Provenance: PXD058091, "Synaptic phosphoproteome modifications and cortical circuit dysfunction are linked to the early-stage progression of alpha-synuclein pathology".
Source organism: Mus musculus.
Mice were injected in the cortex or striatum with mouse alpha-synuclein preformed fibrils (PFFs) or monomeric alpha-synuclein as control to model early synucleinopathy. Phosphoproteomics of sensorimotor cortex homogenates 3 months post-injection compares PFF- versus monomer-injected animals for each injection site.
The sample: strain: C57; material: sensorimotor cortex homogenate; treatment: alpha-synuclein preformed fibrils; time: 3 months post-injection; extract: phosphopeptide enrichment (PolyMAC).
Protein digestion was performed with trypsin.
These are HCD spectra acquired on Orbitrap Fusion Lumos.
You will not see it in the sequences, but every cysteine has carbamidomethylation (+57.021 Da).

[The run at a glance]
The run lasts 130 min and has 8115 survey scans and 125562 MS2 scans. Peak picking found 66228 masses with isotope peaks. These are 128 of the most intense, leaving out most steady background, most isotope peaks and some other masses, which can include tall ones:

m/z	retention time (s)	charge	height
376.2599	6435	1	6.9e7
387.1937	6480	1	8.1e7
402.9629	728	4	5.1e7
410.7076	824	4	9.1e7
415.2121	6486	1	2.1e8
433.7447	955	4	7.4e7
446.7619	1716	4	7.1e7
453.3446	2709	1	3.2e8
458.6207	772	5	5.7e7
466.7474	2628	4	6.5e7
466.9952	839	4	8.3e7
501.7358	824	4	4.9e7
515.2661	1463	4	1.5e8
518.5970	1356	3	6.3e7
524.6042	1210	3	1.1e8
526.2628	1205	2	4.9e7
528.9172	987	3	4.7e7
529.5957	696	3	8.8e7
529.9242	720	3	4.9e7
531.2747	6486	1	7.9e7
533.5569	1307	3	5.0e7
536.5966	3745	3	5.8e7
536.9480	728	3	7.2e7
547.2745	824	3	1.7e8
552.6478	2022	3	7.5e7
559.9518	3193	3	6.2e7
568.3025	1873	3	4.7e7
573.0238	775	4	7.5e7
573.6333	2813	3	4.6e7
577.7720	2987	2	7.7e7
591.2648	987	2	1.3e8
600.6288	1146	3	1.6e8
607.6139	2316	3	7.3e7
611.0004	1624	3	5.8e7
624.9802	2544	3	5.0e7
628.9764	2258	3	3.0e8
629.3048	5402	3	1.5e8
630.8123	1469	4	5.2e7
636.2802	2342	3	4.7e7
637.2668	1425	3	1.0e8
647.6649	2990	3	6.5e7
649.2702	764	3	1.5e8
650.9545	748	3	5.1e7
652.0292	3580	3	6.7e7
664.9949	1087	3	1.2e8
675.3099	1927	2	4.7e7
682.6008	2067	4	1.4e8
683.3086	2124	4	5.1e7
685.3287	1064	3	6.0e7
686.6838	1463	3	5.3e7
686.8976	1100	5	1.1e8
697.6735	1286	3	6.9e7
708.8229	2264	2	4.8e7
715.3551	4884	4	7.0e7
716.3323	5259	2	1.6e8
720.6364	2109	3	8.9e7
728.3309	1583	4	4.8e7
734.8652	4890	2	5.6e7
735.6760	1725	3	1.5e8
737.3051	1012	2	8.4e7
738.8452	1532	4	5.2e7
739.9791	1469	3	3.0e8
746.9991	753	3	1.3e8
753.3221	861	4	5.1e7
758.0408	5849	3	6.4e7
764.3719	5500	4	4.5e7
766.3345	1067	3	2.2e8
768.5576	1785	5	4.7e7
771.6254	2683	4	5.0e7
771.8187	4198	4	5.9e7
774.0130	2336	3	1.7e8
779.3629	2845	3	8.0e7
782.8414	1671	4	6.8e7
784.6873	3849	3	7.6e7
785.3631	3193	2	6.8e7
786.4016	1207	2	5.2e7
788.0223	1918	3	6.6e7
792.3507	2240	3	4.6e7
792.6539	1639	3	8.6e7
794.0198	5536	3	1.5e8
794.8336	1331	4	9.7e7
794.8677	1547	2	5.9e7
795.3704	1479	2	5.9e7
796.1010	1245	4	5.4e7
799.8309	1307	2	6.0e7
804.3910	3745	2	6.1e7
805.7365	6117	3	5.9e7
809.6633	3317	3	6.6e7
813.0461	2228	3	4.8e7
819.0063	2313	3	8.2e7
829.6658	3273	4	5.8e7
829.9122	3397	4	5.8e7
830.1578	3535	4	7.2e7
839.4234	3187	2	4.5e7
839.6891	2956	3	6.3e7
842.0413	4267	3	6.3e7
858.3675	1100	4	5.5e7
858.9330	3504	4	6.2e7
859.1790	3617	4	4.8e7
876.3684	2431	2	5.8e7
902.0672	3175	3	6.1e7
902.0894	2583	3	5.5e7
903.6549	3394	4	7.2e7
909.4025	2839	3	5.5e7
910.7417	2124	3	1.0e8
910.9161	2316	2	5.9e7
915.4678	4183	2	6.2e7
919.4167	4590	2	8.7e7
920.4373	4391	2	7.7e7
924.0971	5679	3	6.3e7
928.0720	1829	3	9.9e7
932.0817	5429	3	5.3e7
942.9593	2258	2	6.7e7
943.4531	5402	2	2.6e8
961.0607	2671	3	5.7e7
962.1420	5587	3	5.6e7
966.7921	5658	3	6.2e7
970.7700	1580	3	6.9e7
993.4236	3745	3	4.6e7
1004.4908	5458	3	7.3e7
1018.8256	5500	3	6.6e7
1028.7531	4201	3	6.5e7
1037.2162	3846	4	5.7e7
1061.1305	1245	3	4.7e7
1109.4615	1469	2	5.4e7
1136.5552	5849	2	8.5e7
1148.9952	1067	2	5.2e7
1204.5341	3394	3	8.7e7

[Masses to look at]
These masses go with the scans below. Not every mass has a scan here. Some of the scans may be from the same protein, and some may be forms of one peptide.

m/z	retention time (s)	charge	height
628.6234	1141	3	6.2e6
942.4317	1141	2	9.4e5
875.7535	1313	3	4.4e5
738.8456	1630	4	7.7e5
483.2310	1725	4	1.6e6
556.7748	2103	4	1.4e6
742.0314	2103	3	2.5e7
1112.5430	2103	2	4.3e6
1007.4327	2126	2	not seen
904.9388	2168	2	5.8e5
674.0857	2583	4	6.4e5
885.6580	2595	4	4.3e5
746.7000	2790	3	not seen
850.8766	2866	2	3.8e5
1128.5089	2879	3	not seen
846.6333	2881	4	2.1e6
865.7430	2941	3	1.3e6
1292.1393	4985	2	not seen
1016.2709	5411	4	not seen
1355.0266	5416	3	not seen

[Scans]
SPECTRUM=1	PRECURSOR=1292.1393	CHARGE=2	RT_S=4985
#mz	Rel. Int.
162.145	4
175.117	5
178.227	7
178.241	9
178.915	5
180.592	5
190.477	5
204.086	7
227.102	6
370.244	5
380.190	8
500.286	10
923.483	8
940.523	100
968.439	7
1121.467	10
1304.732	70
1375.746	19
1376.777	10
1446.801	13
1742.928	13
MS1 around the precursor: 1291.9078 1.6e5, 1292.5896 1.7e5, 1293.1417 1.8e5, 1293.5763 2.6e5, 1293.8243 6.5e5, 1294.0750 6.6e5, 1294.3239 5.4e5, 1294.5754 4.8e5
Labelled peaks: y1 +R (175.117) | y4 +PEV (500.286) | y8 (940.523) | y12 (1304.732) | y13 +A (1375.746) | y14 +A (1446.801) | y17 +PQA (1742.928) | y8-NH3 (923.483) | b10-H3PO4 (968.439) | internal PE (227.102)
Best hit: SVATGPM[Oxidation]T[Phospho]PQAAAPPAVPPVFPEVR
Assignment confidence: tentative
Could also be: S[Phospho]VATGPM[Oxidation]TPQAAAPPAVPPVFPEVR - doubtful; SVAT[Phospho]GPM[Oxidation]TPQAAAPPAVPPVFPEVR - doubtful

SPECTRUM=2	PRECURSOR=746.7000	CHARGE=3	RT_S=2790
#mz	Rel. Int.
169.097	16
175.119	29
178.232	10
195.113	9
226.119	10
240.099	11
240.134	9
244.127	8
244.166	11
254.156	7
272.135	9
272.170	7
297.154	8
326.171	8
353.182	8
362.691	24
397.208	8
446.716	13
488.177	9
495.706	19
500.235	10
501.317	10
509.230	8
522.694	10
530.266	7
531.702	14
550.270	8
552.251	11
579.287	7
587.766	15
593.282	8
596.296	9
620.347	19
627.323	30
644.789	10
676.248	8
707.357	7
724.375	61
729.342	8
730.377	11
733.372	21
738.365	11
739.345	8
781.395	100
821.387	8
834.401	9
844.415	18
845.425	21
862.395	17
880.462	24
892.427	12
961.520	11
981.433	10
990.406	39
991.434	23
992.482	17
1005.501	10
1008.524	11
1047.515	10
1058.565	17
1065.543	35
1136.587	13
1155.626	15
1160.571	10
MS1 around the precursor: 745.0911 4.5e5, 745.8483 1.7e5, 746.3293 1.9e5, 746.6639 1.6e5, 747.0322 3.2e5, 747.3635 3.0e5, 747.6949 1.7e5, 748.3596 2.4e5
Labelled peaks: y1 +R (175.119) | y6 (530.266) | y7 +P (627.323) | y8 +P (724.375) | y8^2+ (362.691) | y9 +G (781.395) | y10 +V (880.462) | y12 +GA (1008.524) | y13 +G (1065.543) | y14 +A (1136.587) | b16^2+ (729.342) | b6-NH3 (676.248) | internal PAG (226.119) | internal PAGA (297.154)
Best hit: RNGS[Phospho]PTPAGALAGGAVGPPGGPGSR
Assignment confidence: tentative
Could also be: RNGSPT[Phospho]PAGALAGGAVGPPGGPGSR - tentative

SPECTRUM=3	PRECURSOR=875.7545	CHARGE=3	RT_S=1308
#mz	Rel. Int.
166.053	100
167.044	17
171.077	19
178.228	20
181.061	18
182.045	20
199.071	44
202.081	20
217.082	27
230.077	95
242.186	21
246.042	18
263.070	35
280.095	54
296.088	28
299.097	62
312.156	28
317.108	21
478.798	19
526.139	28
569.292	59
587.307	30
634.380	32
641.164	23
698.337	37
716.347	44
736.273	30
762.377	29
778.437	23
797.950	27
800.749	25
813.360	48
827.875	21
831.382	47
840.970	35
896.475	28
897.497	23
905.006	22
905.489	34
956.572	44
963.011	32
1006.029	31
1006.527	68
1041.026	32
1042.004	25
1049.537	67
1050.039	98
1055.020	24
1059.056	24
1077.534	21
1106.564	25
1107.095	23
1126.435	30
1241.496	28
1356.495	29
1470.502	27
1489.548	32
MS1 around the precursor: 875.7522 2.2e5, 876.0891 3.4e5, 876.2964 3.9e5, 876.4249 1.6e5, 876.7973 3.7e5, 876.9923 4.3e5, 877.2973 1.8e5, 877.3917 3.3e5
Labelled peaks: y5 (634.380) | y8 +PPK (956.572) | y8^2+ (478.798) | y18^2+ (1055.020) | b2 +ND (230.077) | b3 +S (317.108) | y9-NH3 (1106.564) | y15-H3PO4^2+ (840.970) | y16-H3PO4^2+ (905.006) | y18-H3PO4^2+ (1006.029) | y19-H3PO4^2+ (1049.537) | b3-H2O (299.097) | a2 (202.081) | y18-H3PO4^2+ isotope (1006.527) | y19-H3PO4^2+ isotope (1050.039)
Best hit: NDSLSSDQSESVRPS[Phospho]PPKPHRPK
Assignment confidence: leaning
Could also be: NDSLSSDQS[Phospho]ESVRPSPPKPHRPK - doubtful; NDSLSSDQSES[Phospho]VRPSPPKPHRPK - doubtful

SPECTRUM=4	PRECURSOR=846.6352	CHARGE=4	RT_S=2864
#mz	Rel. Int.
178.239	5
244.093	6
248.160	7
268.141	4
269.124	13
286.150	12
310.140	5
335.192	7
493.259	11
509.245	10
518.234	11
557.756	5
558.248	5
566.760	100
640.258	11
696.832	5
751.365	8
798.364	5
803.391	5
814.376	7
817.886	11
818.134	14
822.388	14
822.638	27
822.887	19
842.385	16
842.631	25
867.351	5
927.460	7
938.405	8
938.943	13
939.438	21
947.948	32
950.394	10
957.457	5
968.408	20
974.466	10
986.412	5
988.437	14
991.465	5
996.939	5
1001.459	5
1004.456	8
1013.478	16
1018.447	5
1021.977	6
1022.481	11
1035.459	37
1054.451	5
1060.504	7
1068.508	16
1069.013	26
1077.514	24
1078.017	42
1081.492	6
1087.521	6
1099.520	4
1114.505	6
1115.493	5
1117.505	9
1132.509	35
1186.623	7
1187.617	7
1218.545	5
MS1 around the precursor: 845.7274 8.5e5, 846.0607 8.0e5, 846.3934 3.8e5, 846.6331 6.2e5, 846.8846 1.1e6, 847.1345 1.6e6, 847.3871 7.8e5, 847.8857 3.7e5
Labelled peaks: y2 +TK (248.160) | y3 +S (335.192) | y5 +SA (493.259) | y9 (938.405) | y10 +P (1035.459) | y10^2+ (518.234) | y11 +P (1132.509) | y11^2+ (566.760) | b2 +ER (286.150) | b8 (814.376) | b10 +GD (986.412) | b15^2+ (817.886) | b18^2+ +END (996.939) | y10-NH3 (1018.447) | y11-H2O (1114.505) | y11-NH3 (1115.493) | y11-H2O^2+ (557.756) | y11-NH3^2+ (558.248) | y18-NH3^2+ (1001.459) | b2-H2O (268.141) | b2-NH3 (269.124) | b5-H2O (509.245) | b10-H2O (968.408) | b11-H2O (1081.492) | b18-H3PO4^2+ (947.948) | b18-NH3^2+ (988.437) | b19-H3PO4^2+ (1013.478) | b20-H3PO4^2+ (1077.514) | b20-H2O^2+ (1117.505) | p-NH3^4+ (842.385) | internal EN (244.093) | internal PPD (310.140) | internal PPDNTD (640.258) | p-NH3^4+ isotope (842.631) | b20-H3PO4^2+ isotope (1078.017)
Best hit: ERPGSTGEGDLVS[Phospho]LRENDMKPPDNTDSASTK
Assignment confidence: fairly confident

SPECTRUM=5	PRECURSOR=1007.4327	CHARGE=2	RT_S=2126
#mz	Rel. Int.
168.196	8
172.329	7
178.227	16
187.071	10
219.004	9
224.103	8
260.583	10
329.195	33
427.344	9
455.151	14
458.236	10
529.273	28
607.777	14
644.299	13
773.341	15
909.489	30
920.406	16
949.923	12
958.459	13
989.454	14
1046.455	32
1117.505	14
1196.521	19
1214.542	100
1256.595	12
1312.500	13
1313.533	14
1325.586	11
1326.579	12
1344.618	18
Labelled peaks: y3 +GPR (329.195) | y8 (644.299) | y16 (1214.542) | y16^2+ (607.777) | y25^2+ (949.923) | b18 (1312.500) | y16-H2O (1196.521)
Best hit: GGGGGGNNGGNGGASGPSGGGGSGGPR selected as M+1
Assignment confidence: tentative
Could also be: GGGGGGNNGGN[Deamidated]GGASGPSGGGGSGGPR - doubtful

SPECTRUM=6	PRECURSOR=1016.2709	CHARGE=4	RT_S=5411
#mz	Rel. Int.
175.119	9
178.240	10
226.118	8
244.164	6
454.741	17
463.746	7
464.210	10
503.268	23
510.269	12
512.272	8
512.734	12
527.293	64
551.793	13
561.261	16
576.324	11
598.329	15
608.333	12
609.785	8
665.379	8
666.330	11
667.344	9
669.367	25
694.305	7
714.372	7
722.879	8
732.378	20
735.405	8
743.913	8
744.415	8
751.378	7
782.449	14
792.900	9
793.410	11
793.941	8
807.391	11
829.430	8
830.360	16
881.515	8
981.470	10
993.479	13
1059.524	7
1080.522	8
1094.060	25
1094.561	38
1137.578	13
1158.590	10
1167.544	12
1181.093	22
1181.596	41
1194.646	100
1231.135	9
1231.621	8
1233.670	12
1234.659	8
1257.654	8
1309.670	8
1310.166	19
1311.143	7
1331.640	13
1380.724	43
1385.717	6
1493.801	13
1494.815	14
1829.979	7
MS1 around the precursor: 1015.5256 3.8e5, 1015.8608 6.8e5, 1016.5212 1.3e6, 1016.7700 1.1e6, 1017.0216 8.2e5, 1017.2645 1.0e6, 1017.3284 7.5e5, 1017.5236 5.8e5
Labelled peaks: y1 +R (175.119) | y5 (527.293) | y6 +A (598.329) | y7 +A (669.367) | y8 +I (782.449) | y9 +V (881.515) | y12 +PSE (1194.646) | y13 +W (1380.724) | y14 +L (1493.801) | y21^2+ (1094.060) | y22^2+ +S (1137.578) | y23^2+ +S (1181.093) | y26^2+ +GTV (1309.670) | b7 (830.360) | b8^2+ +P (464.210) | b9^2+ +P (512.734) | b10^2+ +P (561.261) | b11^2+ +P (609.785) | b12 +L (1331.640) | b12^2+ (666.330) | b13^2+ +L (722.879) | b14^2+ +G (751.378) | y5-NH3 (510.269) | b7-H3PO4 (732.378) | b8-H3PO4 (829.430) | b9-H3PO4^2+ (463.746) | b10-H3PO4^2+ (512.272) | b12-H3PO4 (1233.670) | b15-H2O^2+ (792.900) | b27-H3PO4^2+ (1385.717) | internal PQ (226.118) | internal PPRPQ (576.324) | y21^2+ isotope (1094.561) | y23^2+ isotope (1181.596) | y26^2+ isotope (1310.166) | y14 isotope (1494.815)
Best hit: SS[Phospho]PPRPQPPPPLLGTVSSPSSSPTHLWPSEVIAAPPSAR
Assignment confidence: fairly confident
Could also be: S[Phospho]SPPRPQPPPPLLGTVSSPSSSPTHLWPSEVIAAPPSAR - doubtful

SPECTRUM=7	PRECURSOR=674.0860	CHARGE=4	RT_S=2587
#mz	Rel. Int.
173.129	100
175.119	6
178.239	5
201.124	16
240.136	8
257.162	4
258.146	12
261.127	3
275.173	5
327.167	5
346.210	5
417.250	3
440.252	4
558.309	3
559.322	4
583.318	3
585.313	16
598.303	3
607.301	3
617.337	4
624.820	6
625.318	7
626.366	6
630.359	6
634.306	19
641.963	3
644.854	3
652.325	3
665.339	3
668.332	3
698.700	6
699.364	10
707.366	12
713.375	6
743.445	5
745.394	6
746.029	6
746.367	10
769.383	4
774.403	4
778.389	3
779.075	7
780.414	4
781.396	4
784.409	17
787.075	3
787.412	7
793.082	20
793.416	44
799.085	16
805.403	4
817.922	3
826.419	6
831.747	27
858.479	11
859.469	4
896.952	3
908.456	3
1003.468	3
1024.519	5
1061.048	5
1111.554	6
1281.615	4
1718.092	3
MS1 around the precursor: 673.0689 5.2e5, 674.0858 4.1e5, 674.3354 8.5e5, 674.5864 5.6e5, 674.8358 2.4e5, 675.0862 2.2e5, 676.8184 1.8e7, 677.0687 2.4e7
Labelled peaks: y2 +QK (275.173) | y3 +A (346.210) | y4 +A (417.250) | y6 +AA (559.322) | y7 +A (630.359) | y8 +L (743.445) | y9 +D (858.479) | y16^2+ (774.403) | y24^3+ (831.747) | y25^4+ +I (652.325) | b2 +SI (201.124) | b3 +G (258.146) | y2-H2O (257.162) | b3-H2O (240.136) | b4-H3PO4 (327.167) | b5-H3PO4 (440.252) | b16-H3PO4^2+ (805.403) | a2 (173.129)
Best hit: SIGS[Phospho]LPEREPSASTSQKDLAAAAAQK
Assignment confidence: tentative
Could also be: SIGSLPEREPSASTS[Phospho]QKDLAAAAAQK - doubtful; SIGSLPEREPSAS[Phospho]TSQKDLAAAAAQK - doubtful; SIGSLPEREPS[Phospho]ASTSQKDLAAAAAQK - doubtful

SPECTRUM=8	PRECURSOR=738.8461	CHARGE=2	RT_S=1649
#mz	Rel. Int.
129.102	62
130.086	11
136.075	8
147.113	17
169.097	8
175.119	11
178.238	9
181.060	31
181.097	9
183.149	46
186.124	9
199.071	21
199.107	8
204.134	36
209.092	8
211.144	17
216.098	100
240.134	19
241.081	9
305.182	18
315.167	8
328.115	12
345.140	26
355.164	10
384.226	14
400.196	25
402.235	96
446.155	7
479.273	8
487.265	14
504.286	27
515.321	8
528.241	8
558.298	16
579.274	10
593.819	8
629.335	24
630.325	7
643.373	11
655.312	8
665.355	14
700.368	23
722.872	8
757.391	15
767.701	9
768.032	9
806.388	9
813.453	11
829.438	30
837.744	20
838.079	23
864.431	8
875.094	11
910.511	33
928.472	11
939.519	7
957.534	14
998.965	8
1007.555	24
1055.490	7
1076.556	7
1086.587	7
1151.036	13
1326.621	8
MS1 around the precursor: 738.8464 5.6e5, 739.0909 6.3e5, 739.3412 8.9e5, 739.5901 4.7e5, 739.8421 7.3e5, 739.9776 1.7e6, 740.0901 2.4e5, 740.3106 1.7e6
Labelled peaks: y1 +R (175.119) | y5 (487.265) | y6 +A (558.298) | y7 +A (629.335) | y7^2+ (315.167) | y8 +A (700.368) | y9 +L (813.453) | y10 +P (910.511) | y11 +P (1007.555) | y11^2+ (504.286) | y12-NH3^2+ (579.274)
Best hit: SSQS[Phospho]PPLAAAGPSAR
Assignment confidence: leaning
Could also be: S[Phospho]SQSPPLAAAGPSAR - doubtful; SQSS[Phospho]PPLAAAGPSAR - doubtful; SS[Phospho]QSPPLAAAGPSAR - doubtful

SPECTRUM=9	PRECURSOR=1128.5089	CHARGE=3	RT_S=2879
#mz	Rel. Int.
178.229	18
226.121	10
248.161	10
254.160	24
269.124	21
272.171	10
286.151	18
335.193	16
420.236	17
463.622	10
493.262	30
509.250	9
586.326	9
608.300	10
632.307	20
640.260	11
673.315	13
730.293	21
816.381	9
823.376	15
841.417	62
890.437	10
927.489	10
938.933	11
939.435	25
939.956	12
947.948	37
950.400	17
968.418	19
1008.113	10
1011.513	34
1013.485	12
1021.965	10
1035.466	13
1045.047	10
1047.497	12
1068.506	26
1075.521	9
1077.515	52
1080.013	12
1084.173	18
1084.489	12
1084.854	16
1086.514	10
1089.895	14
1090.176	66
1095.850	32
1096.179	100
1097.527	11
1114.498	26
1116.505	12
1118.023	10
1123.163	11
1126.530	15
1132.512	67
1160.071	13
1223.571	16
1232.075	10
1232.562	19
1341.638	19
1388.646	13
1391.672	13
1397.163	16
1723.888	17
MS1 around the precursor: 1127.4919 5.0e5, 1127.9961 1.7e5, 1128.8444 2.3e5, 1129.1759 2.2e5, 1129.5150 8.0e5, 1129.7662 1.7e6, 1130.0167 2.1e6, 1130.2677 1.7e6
Same neutral mass as scan 4, in a different charge state and at about the same time. A modification may sit on another residue here, which would move the fragments between the two sites. The peaks in common include scan 4's b2, y2, y3, y5, y10 and y11.
Labelled peaks: y2 +TK (248.161) | y3 +S (335.193) | y5 +SA (493.262) | y6 +D (608.300) | y8 +NT (823.376) | y10 +PD (1035.466) | y11 +P (1132.512) | y13 +MK (1391.672) | b2 +ER (286.151) | b17^2+ (939.435) | b22^2+ (1223.571) | y11-H2O (1114.498) | b2-NH3 (269.124) | b5-H3PO4 (509.250) | b10-H3PO4 (968.418) | b17-H3PO4^2+ (890.437) | b18-H3PO4^2+ (947.948) | b19-H3PO4^2+ (1013.485) | b20-H3PO4^2+ (1077.515) | b23-H3PO4^2+ (1232.075) | b26-H3PO4^2+ (1397.163) | p-H3PO4^3+ (1095.850) | internal PPDNTD (640.260) | p-H3PO4^3+ isotope (1096.179)
Best hit: ERPGS[Phospho]TGEGDLVSLRENDMKPPDNTDSASTK
Assignment confidence: tentative
Could also be: ERPGST[Phospho]GEGDLVSLRENDMKPPDNTDSASTK - doubtful

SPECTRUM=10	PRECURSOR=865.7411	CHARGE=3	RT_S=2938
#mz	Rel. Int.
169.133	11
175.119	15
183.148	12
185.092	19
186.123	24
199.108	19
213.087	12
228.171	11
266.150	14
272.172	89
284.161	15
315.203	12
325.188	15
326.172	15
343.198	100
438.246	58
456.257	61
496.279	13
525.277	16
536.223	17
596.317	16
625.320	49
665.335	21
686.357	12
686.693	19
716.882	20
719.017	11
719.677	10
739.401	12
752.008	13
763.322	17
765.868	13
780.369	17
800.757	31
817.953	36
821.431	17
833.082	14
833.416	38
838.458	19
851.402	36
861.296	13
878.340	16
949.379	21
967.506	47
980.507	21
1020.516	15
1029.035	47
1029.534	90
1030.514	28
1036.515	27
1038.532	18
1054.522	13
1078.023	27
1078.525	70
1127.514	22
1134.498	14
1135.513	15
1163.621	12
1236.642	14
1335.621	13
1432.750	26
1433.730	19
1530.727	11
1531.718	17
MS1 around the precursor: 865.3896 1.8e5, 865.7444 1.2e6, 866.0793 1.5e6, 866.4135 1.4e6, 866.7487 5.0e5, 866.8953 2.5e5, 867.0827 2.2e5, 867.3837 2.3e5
Labelled peaks: y1 +R (175.119) | y2 +P (272.172) | y4 +PS[Phospho] (536.223) | y7 +S[Phospho]AS (861.296) | b2 +KV (228.171) | b3 +D (343.198) | b7 (739.401) | b8 +V (838.458) | b9 +E (967.506) | b11 +PV (1163.621) | b20^2+ (1030.514) | y4-H3PO4 (438.246) | y5-H3PO4 (525.277) | y6-H3PO4 (596.317) | y7-H3PO4 (763.322) | y8-H3PO4 (878.340) | y9-H3PO4 (949.379) | y11-H3PO4 (1134.498) | y15-H3PO4 (1530.727) | y15-H3PO4^2+ (765.868) | y21-H3PO4^2+ (1078.023) | b3-H2O (325.188) | b3-NH3 (326.172) | b8-NH3 (821.431) | a3 (315.203) | p-H3PO4^3+ (833.082) | internal SP (185.092) | internal GK (186.123) | internal PT (199.108) | internal DP (213.087) | internal PVS-H2O (266.150) | internal PVS (284.161) | internal PPTTV (496.279) | internal PPTTVE (625.320) | p-H3PO4^3+ isotope (833.416) | y15-H3PO4 isotope (1531.718)
Best hit: KVDPPTTVEPVSLGKADS[Phospho]ASPS[Phospho]PR
Assignment confidence: leaning
Could also be: KVDPPTTVEPVSLGKADS[Phospho]AS[Phospho]PSPR - doubtful

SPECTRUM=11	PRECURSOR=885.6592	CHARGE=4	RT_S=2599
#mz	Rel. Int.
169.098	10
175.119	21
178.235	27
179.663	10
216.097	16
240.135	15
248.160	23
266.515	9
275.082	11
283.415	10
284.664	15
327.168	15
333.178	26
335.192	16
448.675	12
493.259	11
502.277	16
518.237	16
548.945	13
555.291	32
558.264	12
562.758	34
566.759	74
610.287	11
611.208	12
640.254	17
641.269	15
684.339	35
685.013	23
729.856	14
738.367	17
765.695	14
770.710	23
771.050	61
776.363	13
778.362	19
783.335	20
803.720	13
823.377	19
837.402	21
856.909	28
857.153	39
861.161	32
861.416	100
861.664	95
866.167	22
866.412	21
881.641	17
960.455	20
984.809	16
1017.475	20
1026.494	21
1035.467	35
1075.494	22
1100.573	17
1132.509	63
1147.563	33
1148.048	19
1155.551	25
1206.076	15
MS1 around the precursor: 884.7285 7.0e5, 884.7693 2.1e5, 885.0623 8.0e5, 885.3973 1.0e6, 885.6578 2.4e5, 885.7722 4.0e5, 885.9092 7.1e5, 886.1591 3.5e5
Compared with scan 4, the neutral mass is about 156.10 Da heavier. Recurring here: scan 4's y2, y3, y5, y10, y10^2+, y11 and y11^2+.
Labelled peaks: y2 +TK (248.160) | y3 +S (335.192) | y5 +SA (493.259) | y8 +NTD (823.377) | y10 +PD (1035.467) | y10^2+ (518.237) | y11 +P (1132.509) | y11^2+ (566.759) | b17^2+ (960.455) | b18^2+ +N (1017.475) | b6-H3PO4^2+ (333.178) | b11-H3PO4^2+ (562.758) | p-H3PO4^4+ (861.161) | internal PPDNTD (640.254) | p-H3PO4^4+ isotope (861.416) | p-H3PO4^4+ 2nd isotope (861.664)
Best hit: RERPGS[Phospho]TGEGDLVSLRENDMKPPDNTDSASTK
Assignment confidence: leaning
Could also be: RERPGST[Phospho]GEGDLVSLRENDMKPPDNTDSASTK - doubtful

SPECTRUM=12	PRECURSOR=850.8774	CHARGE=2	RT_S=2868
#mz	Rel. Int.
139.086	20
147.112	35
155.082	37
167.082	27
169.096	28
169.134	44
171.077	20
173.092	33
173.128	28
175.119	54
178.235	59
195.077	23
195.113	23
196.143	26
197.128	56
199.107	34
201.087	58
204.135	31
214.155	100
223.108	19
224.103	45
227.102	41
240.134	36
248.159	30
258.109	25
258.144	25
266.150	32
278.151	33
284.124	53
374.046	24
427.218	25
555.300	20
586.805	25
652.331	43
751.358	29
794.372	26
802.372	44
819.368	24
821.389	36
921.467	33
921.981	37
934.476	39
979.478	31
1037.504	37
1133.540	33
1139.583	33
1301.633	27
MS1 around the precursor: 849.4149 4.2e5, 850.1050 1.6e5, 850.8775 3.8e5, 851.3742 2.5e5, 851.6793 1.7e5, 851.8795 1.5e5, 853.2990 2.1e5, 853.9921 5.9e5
Labelled peaks: y1 +K (147.112) | y2 +G (204.135) | y7 (751.358) | y9 +EV (979.478) | y11 +PG (1133.540) | b2 +AE (201.087) | y13-H3PO4 (1301.633) | b3-H2O (284.124) | a2 (173.092)
Best hit: AETVS[Phospho]PGEVDAM[Oxidation]TLGK
Assignment confidence: fairly confident
Could also be: AET[Phospho]VSPGEVDAM[Oxidation]TLGK - doubtful

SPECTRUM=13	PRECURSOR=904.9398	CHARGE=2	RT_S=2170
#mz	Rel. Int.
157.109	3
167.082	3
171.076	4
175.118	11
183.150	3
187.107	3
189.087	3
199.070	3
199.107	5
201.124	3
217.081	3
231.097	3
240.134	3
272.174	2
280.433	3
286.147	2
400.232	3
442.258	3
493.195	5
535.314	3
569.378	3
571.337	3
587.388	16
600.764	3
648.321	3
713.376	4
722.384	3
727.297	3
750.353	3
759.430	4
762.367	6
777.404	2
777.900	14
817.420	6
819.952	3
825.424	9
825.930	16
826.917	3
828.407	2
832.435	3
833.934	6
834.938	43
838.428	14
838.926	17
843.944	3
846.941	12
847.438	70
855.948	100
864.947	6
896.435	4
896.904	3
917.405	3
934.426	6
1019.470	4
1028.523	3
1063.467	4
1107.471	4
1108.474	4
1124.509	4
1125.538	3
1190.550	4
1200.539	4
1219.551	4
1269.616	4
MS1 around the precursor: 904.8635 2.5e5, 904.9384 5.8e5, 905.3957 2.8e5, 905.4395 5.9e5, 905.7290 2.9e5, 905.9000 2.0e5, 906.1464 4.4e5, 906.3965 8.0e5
Labelled peaks: y1 +R (175.118) | y5 (587.388) | y7 +GD (759.430) | y14^2+ (762.367) | b2 +RE (286.147) | b3 +R (442.258) | b10 (1107.471) | y1-H2O (157.109) | y5-H2O (569.378) | y10-H2O (1028.523) | y14-H3PO4^2+ (713.376) | y15-H3PO4^2+ (777.900) | b11-H3PO4 (1124.509) | p-H3PO4^2+ (855.948) | p-NH3^2+ (896.435) | b10 isotope (1108.474)
Best hit: RERPGS[Phospho]TGEGDLVSLR
Assignment confidence: tentative
Could also be: RERPGST[Phospho]GEGDLVSLR - tentative

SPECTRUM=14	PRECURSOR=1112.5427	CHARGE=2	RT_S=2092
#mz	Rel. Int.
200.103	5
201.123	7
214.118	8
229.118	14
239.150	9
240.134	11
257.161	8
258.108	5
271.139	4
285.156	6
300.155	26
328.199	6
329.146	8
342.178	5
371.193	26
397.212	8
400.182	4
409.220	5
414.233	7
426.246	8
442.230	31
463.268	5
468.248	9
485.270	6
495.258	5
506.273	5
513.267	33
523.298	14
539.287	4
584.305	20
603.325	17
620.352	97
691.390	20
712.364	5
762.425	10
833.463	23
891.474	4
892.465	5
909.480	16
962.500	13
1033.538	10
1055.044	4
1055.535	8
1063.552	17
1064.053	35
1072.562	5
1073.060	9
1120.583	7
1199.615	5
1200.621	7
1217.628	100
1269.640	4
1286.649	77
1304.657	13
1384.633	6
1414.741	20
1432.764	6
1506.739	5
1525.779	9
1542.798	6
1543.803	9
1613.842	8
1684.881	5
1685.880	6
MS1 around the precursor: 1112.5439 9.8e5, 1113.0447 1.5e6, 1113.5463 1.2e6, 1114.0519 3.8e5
Labelled peaks: y4 (426.246) | y5 +P (523.298) | y6 +P (620.352) | y7 +A (691.390) | y8 +A (762.425) | y9 +A (833.463) | y10 +E (962.500) | y11 +A (1033.538) | y12 +S (1120.583) | y13 +P (1217.628) | y14 +S[Phospho] (1384.633) | b2 +DL (229.118) | b3 +A (300.155) | b4 +A (371.193) | b5 +A (442.230) | b6 +A (513.267) | b7 +A (584.305) | b8 +Q (712.364) | y4-NH3 (409.220) | y5-NH3 (506.273) | y6-NH3 (603.325) | y13-H2O (1199.615) | y14-H3PO4 (1286.649) | y15-H3PO4 (1414.741) | y16-H3PO4 (1542.798) | y17-H3PO4 (1613.842) | y18-H3PO4 (1684.881) | b6-H2O (495.258) | b10-H3PO4 (909.480) | a2 (201.123) | a5 (414.233) | a6 (485.270) | p-H3PO4^2+ (1063.552) | internal AQ (200.103) | internal AAA (214.118) | internal AAP (240.134) | internal QK (257.161) | internal AAQ (271.139) | internal AAAA (285.156) | internal AQK (328.199) | internal AAAQ (342.178) | p-H3PO4^2+ isotope (1064.053) | y13-H2O isotope (1200.621) | y16-H3PO4 isotope (1543.803) | y18-H3PO4 isotope (1685.880)
Best hit: DLAAAAAQKS[Phospho]PSAEAAAPPPGPR
Assignment confidence: confident

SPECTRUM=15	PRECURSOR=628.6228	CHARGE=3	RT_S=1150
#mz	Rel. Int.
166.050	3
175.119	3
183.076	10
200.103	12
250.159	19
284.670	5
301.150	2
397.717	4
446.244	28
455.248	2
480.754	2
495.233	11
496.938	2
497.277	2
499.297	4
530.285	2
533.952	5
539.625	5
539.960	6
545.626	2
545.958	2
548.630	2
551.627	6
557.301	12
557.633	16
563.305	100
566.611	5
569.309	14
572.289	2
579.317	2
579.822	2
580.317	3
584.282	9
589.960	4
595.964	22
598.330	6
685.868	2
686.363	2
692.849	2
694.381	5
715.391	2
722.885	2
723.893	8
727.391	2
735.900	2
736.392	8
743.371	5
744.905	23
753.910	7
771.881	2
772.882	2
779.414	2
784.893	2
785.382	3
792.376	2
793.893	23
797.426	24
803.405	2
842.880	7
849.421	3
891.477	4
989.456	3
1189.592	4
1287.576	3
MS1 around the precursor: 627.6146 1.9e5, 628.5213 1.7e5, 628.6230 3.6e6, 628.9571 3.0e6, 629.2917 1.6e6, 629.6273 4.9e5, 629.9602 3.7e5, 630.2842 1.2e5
Labelled peaks: y1 +R (175.119) | y4^2+ +PRA (250.159) | y8 (989.456) | y8^2+ (495.233) | y14^2+ (842.880) | b2 +AQ (200.103) | b3 +T (301.150) | y5-H3PO4^2+ (284.670) | y7-H3PO4^2+ (397.717) | y8-H3PO4 (891.477) | y8-H3PO4^2+ (446.244) | y12-H3PO4^2+ (692.849) | y13-H3PO4^2+ (743.371) | y14-H3PO4^2+ (793.893) | b2-NH3 (183.076) | b8-H3PO4 (797.426) | b12-H3PO4 (1287.576) | p-H3PO4^3+ (595.964)
Best hit: AQTTARVS[Phospho]PPES[Phospho]PRAR
Assignment confidence: confident

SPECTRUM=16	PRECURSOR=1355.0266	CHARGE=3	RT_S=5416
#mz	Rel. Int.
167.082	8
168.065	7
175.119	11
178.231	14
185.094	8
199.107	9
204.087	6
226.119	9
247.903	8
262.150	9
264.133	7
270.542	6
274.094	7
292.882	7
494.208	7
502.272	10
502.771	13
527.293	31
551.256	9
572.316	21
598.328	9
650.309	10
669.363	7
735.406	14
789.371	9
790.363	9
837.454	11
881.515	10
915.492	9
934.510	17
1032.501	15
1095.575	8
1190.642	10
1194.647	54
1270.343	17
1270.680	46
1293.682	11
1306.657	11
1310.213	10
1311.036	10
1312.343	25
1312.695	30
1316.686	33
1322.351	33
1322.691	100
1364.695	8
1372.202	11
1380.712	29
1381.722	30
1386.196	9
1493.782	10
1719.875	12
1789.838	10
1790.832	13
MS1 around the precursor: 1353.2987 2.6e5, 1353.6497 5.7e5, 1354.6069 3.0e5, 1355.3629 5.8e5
Labelled peaks: y1 +R (175.119) | y5 (527.293) | y6 +A (598.328) | y7 +A (669.363) | y9 +VI (881.515) | y12 +PSE (1194.647) | y13 +W (1380.712) | y14 +L (1493.782) | y13 isotope (1381.722)
Best hit: SS[Phospho]PPRPQPPPPLLGTVSSPSSSPTHLWPSEVIAAPPSAR selected as M+1
Assignment confidence: doubtful
Could also be: S[Phospho]SPPRPQPPPPLLGTVSSPSSSPTHLWPSEVIAAPPSAR selected as M+1 - doubtful; SSPPRPQPPPPLLGTVSS[Phospho]PSSSPTHLWPSEVIAAPPSAR selected as M+1 - doubtful; SSPPRPQPPPPLLGTVSSPSSS[Phospho]PTHLWPSEVIAAPPSAR selected as M+1 - doubtful

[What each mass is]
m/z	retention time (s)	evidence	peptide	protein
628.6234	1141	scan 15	AQTTARVS[Phospho]PPES[Phospho]PRAR	Rims1
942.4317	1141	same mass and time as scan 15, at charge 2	AQTTARVS[Phospho]PPES[Phospho]PRAR	Rims1
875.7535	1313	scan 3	NDSLSSDQSESVRPS[Phospho]PPKPHRPK (site uncertain)	Rims1
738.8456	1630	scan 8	SSQS[Phospho]PPLAAAGPSAR (site uncertain)	Ttc3
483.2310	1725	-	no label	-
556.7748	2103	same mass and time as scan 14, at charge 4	DLAAAAAQKS[Phospho]PSAEAAAPPPGPR	Gprin1
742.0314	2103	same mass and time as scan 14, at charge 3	DLAAAAAQKS[Phospho]PSAEAAAPPPGPR	Gprin1
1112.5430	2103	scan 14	DLAAAAAQKS[Phospho]PSAEAAAPPPGPR	Gprin1
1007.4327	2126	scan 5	GGGGGGNNGGNGGASGPSGGGGSGGPR selected as M+1 (only a guess)	Fam117b, if the peptide is right
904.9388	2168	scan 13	RERPGS[Phospho]TGEGDLVSLR (site uncertain)	Gprin1
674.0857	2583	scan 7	SIGS[Phospho]LPEREPSASTSQKDLAAAAAQK (site uncertain)	Gprin1
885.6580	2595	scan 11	RERPGS[Phospho]TGEGDLVSLRENDMKPPDNTDSASTK (site uncertain)	Gprin1
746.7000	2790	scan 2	RNGS[Phospho]PTPAGALAGGAVGPPGGPGSR (site uncertain)	Fam117b
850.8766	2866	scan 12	AETVS[Phospho]PGEVDAM[Oxidation]TLGK (site uncertain)	Gprin1
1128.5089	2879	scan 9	ERPGS[Phospho]TGEGDLVSLRENDMKPPDNTDSASTK (site uncertain)	Gprin1
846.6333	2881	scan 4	ERPGSTGEGDLVS[Phospho]LRENDMKPPDNTDSASTK	Gprin1
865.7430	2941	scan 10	KVDPPTTVEPVSLGKADS[Phospho]ASPS[Phospho]PR (site uncertain)	Gprin1
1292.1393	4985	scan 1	SVATGPM[Oxidation]T[Phospho]PQAAAPPAVPPVFPEVR (site uncertain)	Gprin1
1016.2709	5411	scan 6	SS[Phospho]PPRPQPPPPLLGTVSSPSSSPTHLWPSEVIAAPPSAR (site uncertain)	Fam117b
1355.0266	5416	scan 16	SS[Phospho]PPRPQPPPPLLGTVSSPSSSPTHLWPSEVIAAPPSAR selected as M+1 (only a guess)	Fam117b, if the peptide is right

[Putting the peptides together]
- Scans 1, 4, 7, 9, 10, 11, 12, 13 and 14: 8 peptides of G protein-regulated inducer of neurite outgrowth 1 (Gprin1, Q3UNH4). These scans cover residues 214-245, 491-506, 601-624, 665-704 and 788-812 of its 932 residues.
- Scans 2 and 6: 2 peptides of Protein FAM117B (Fam117b, Q3U3E2). These scans cover residues 7-31 and 131-169 of its 584 residues. Scans 5 and 16 may belong here too.
- Scans 3 and 15: 2 peptides of Regulating synaptic membrane exocytosis 1 (Rims1, F6VBV0). These scans cover residues 436-451 and 512-534 of its 1666 residues.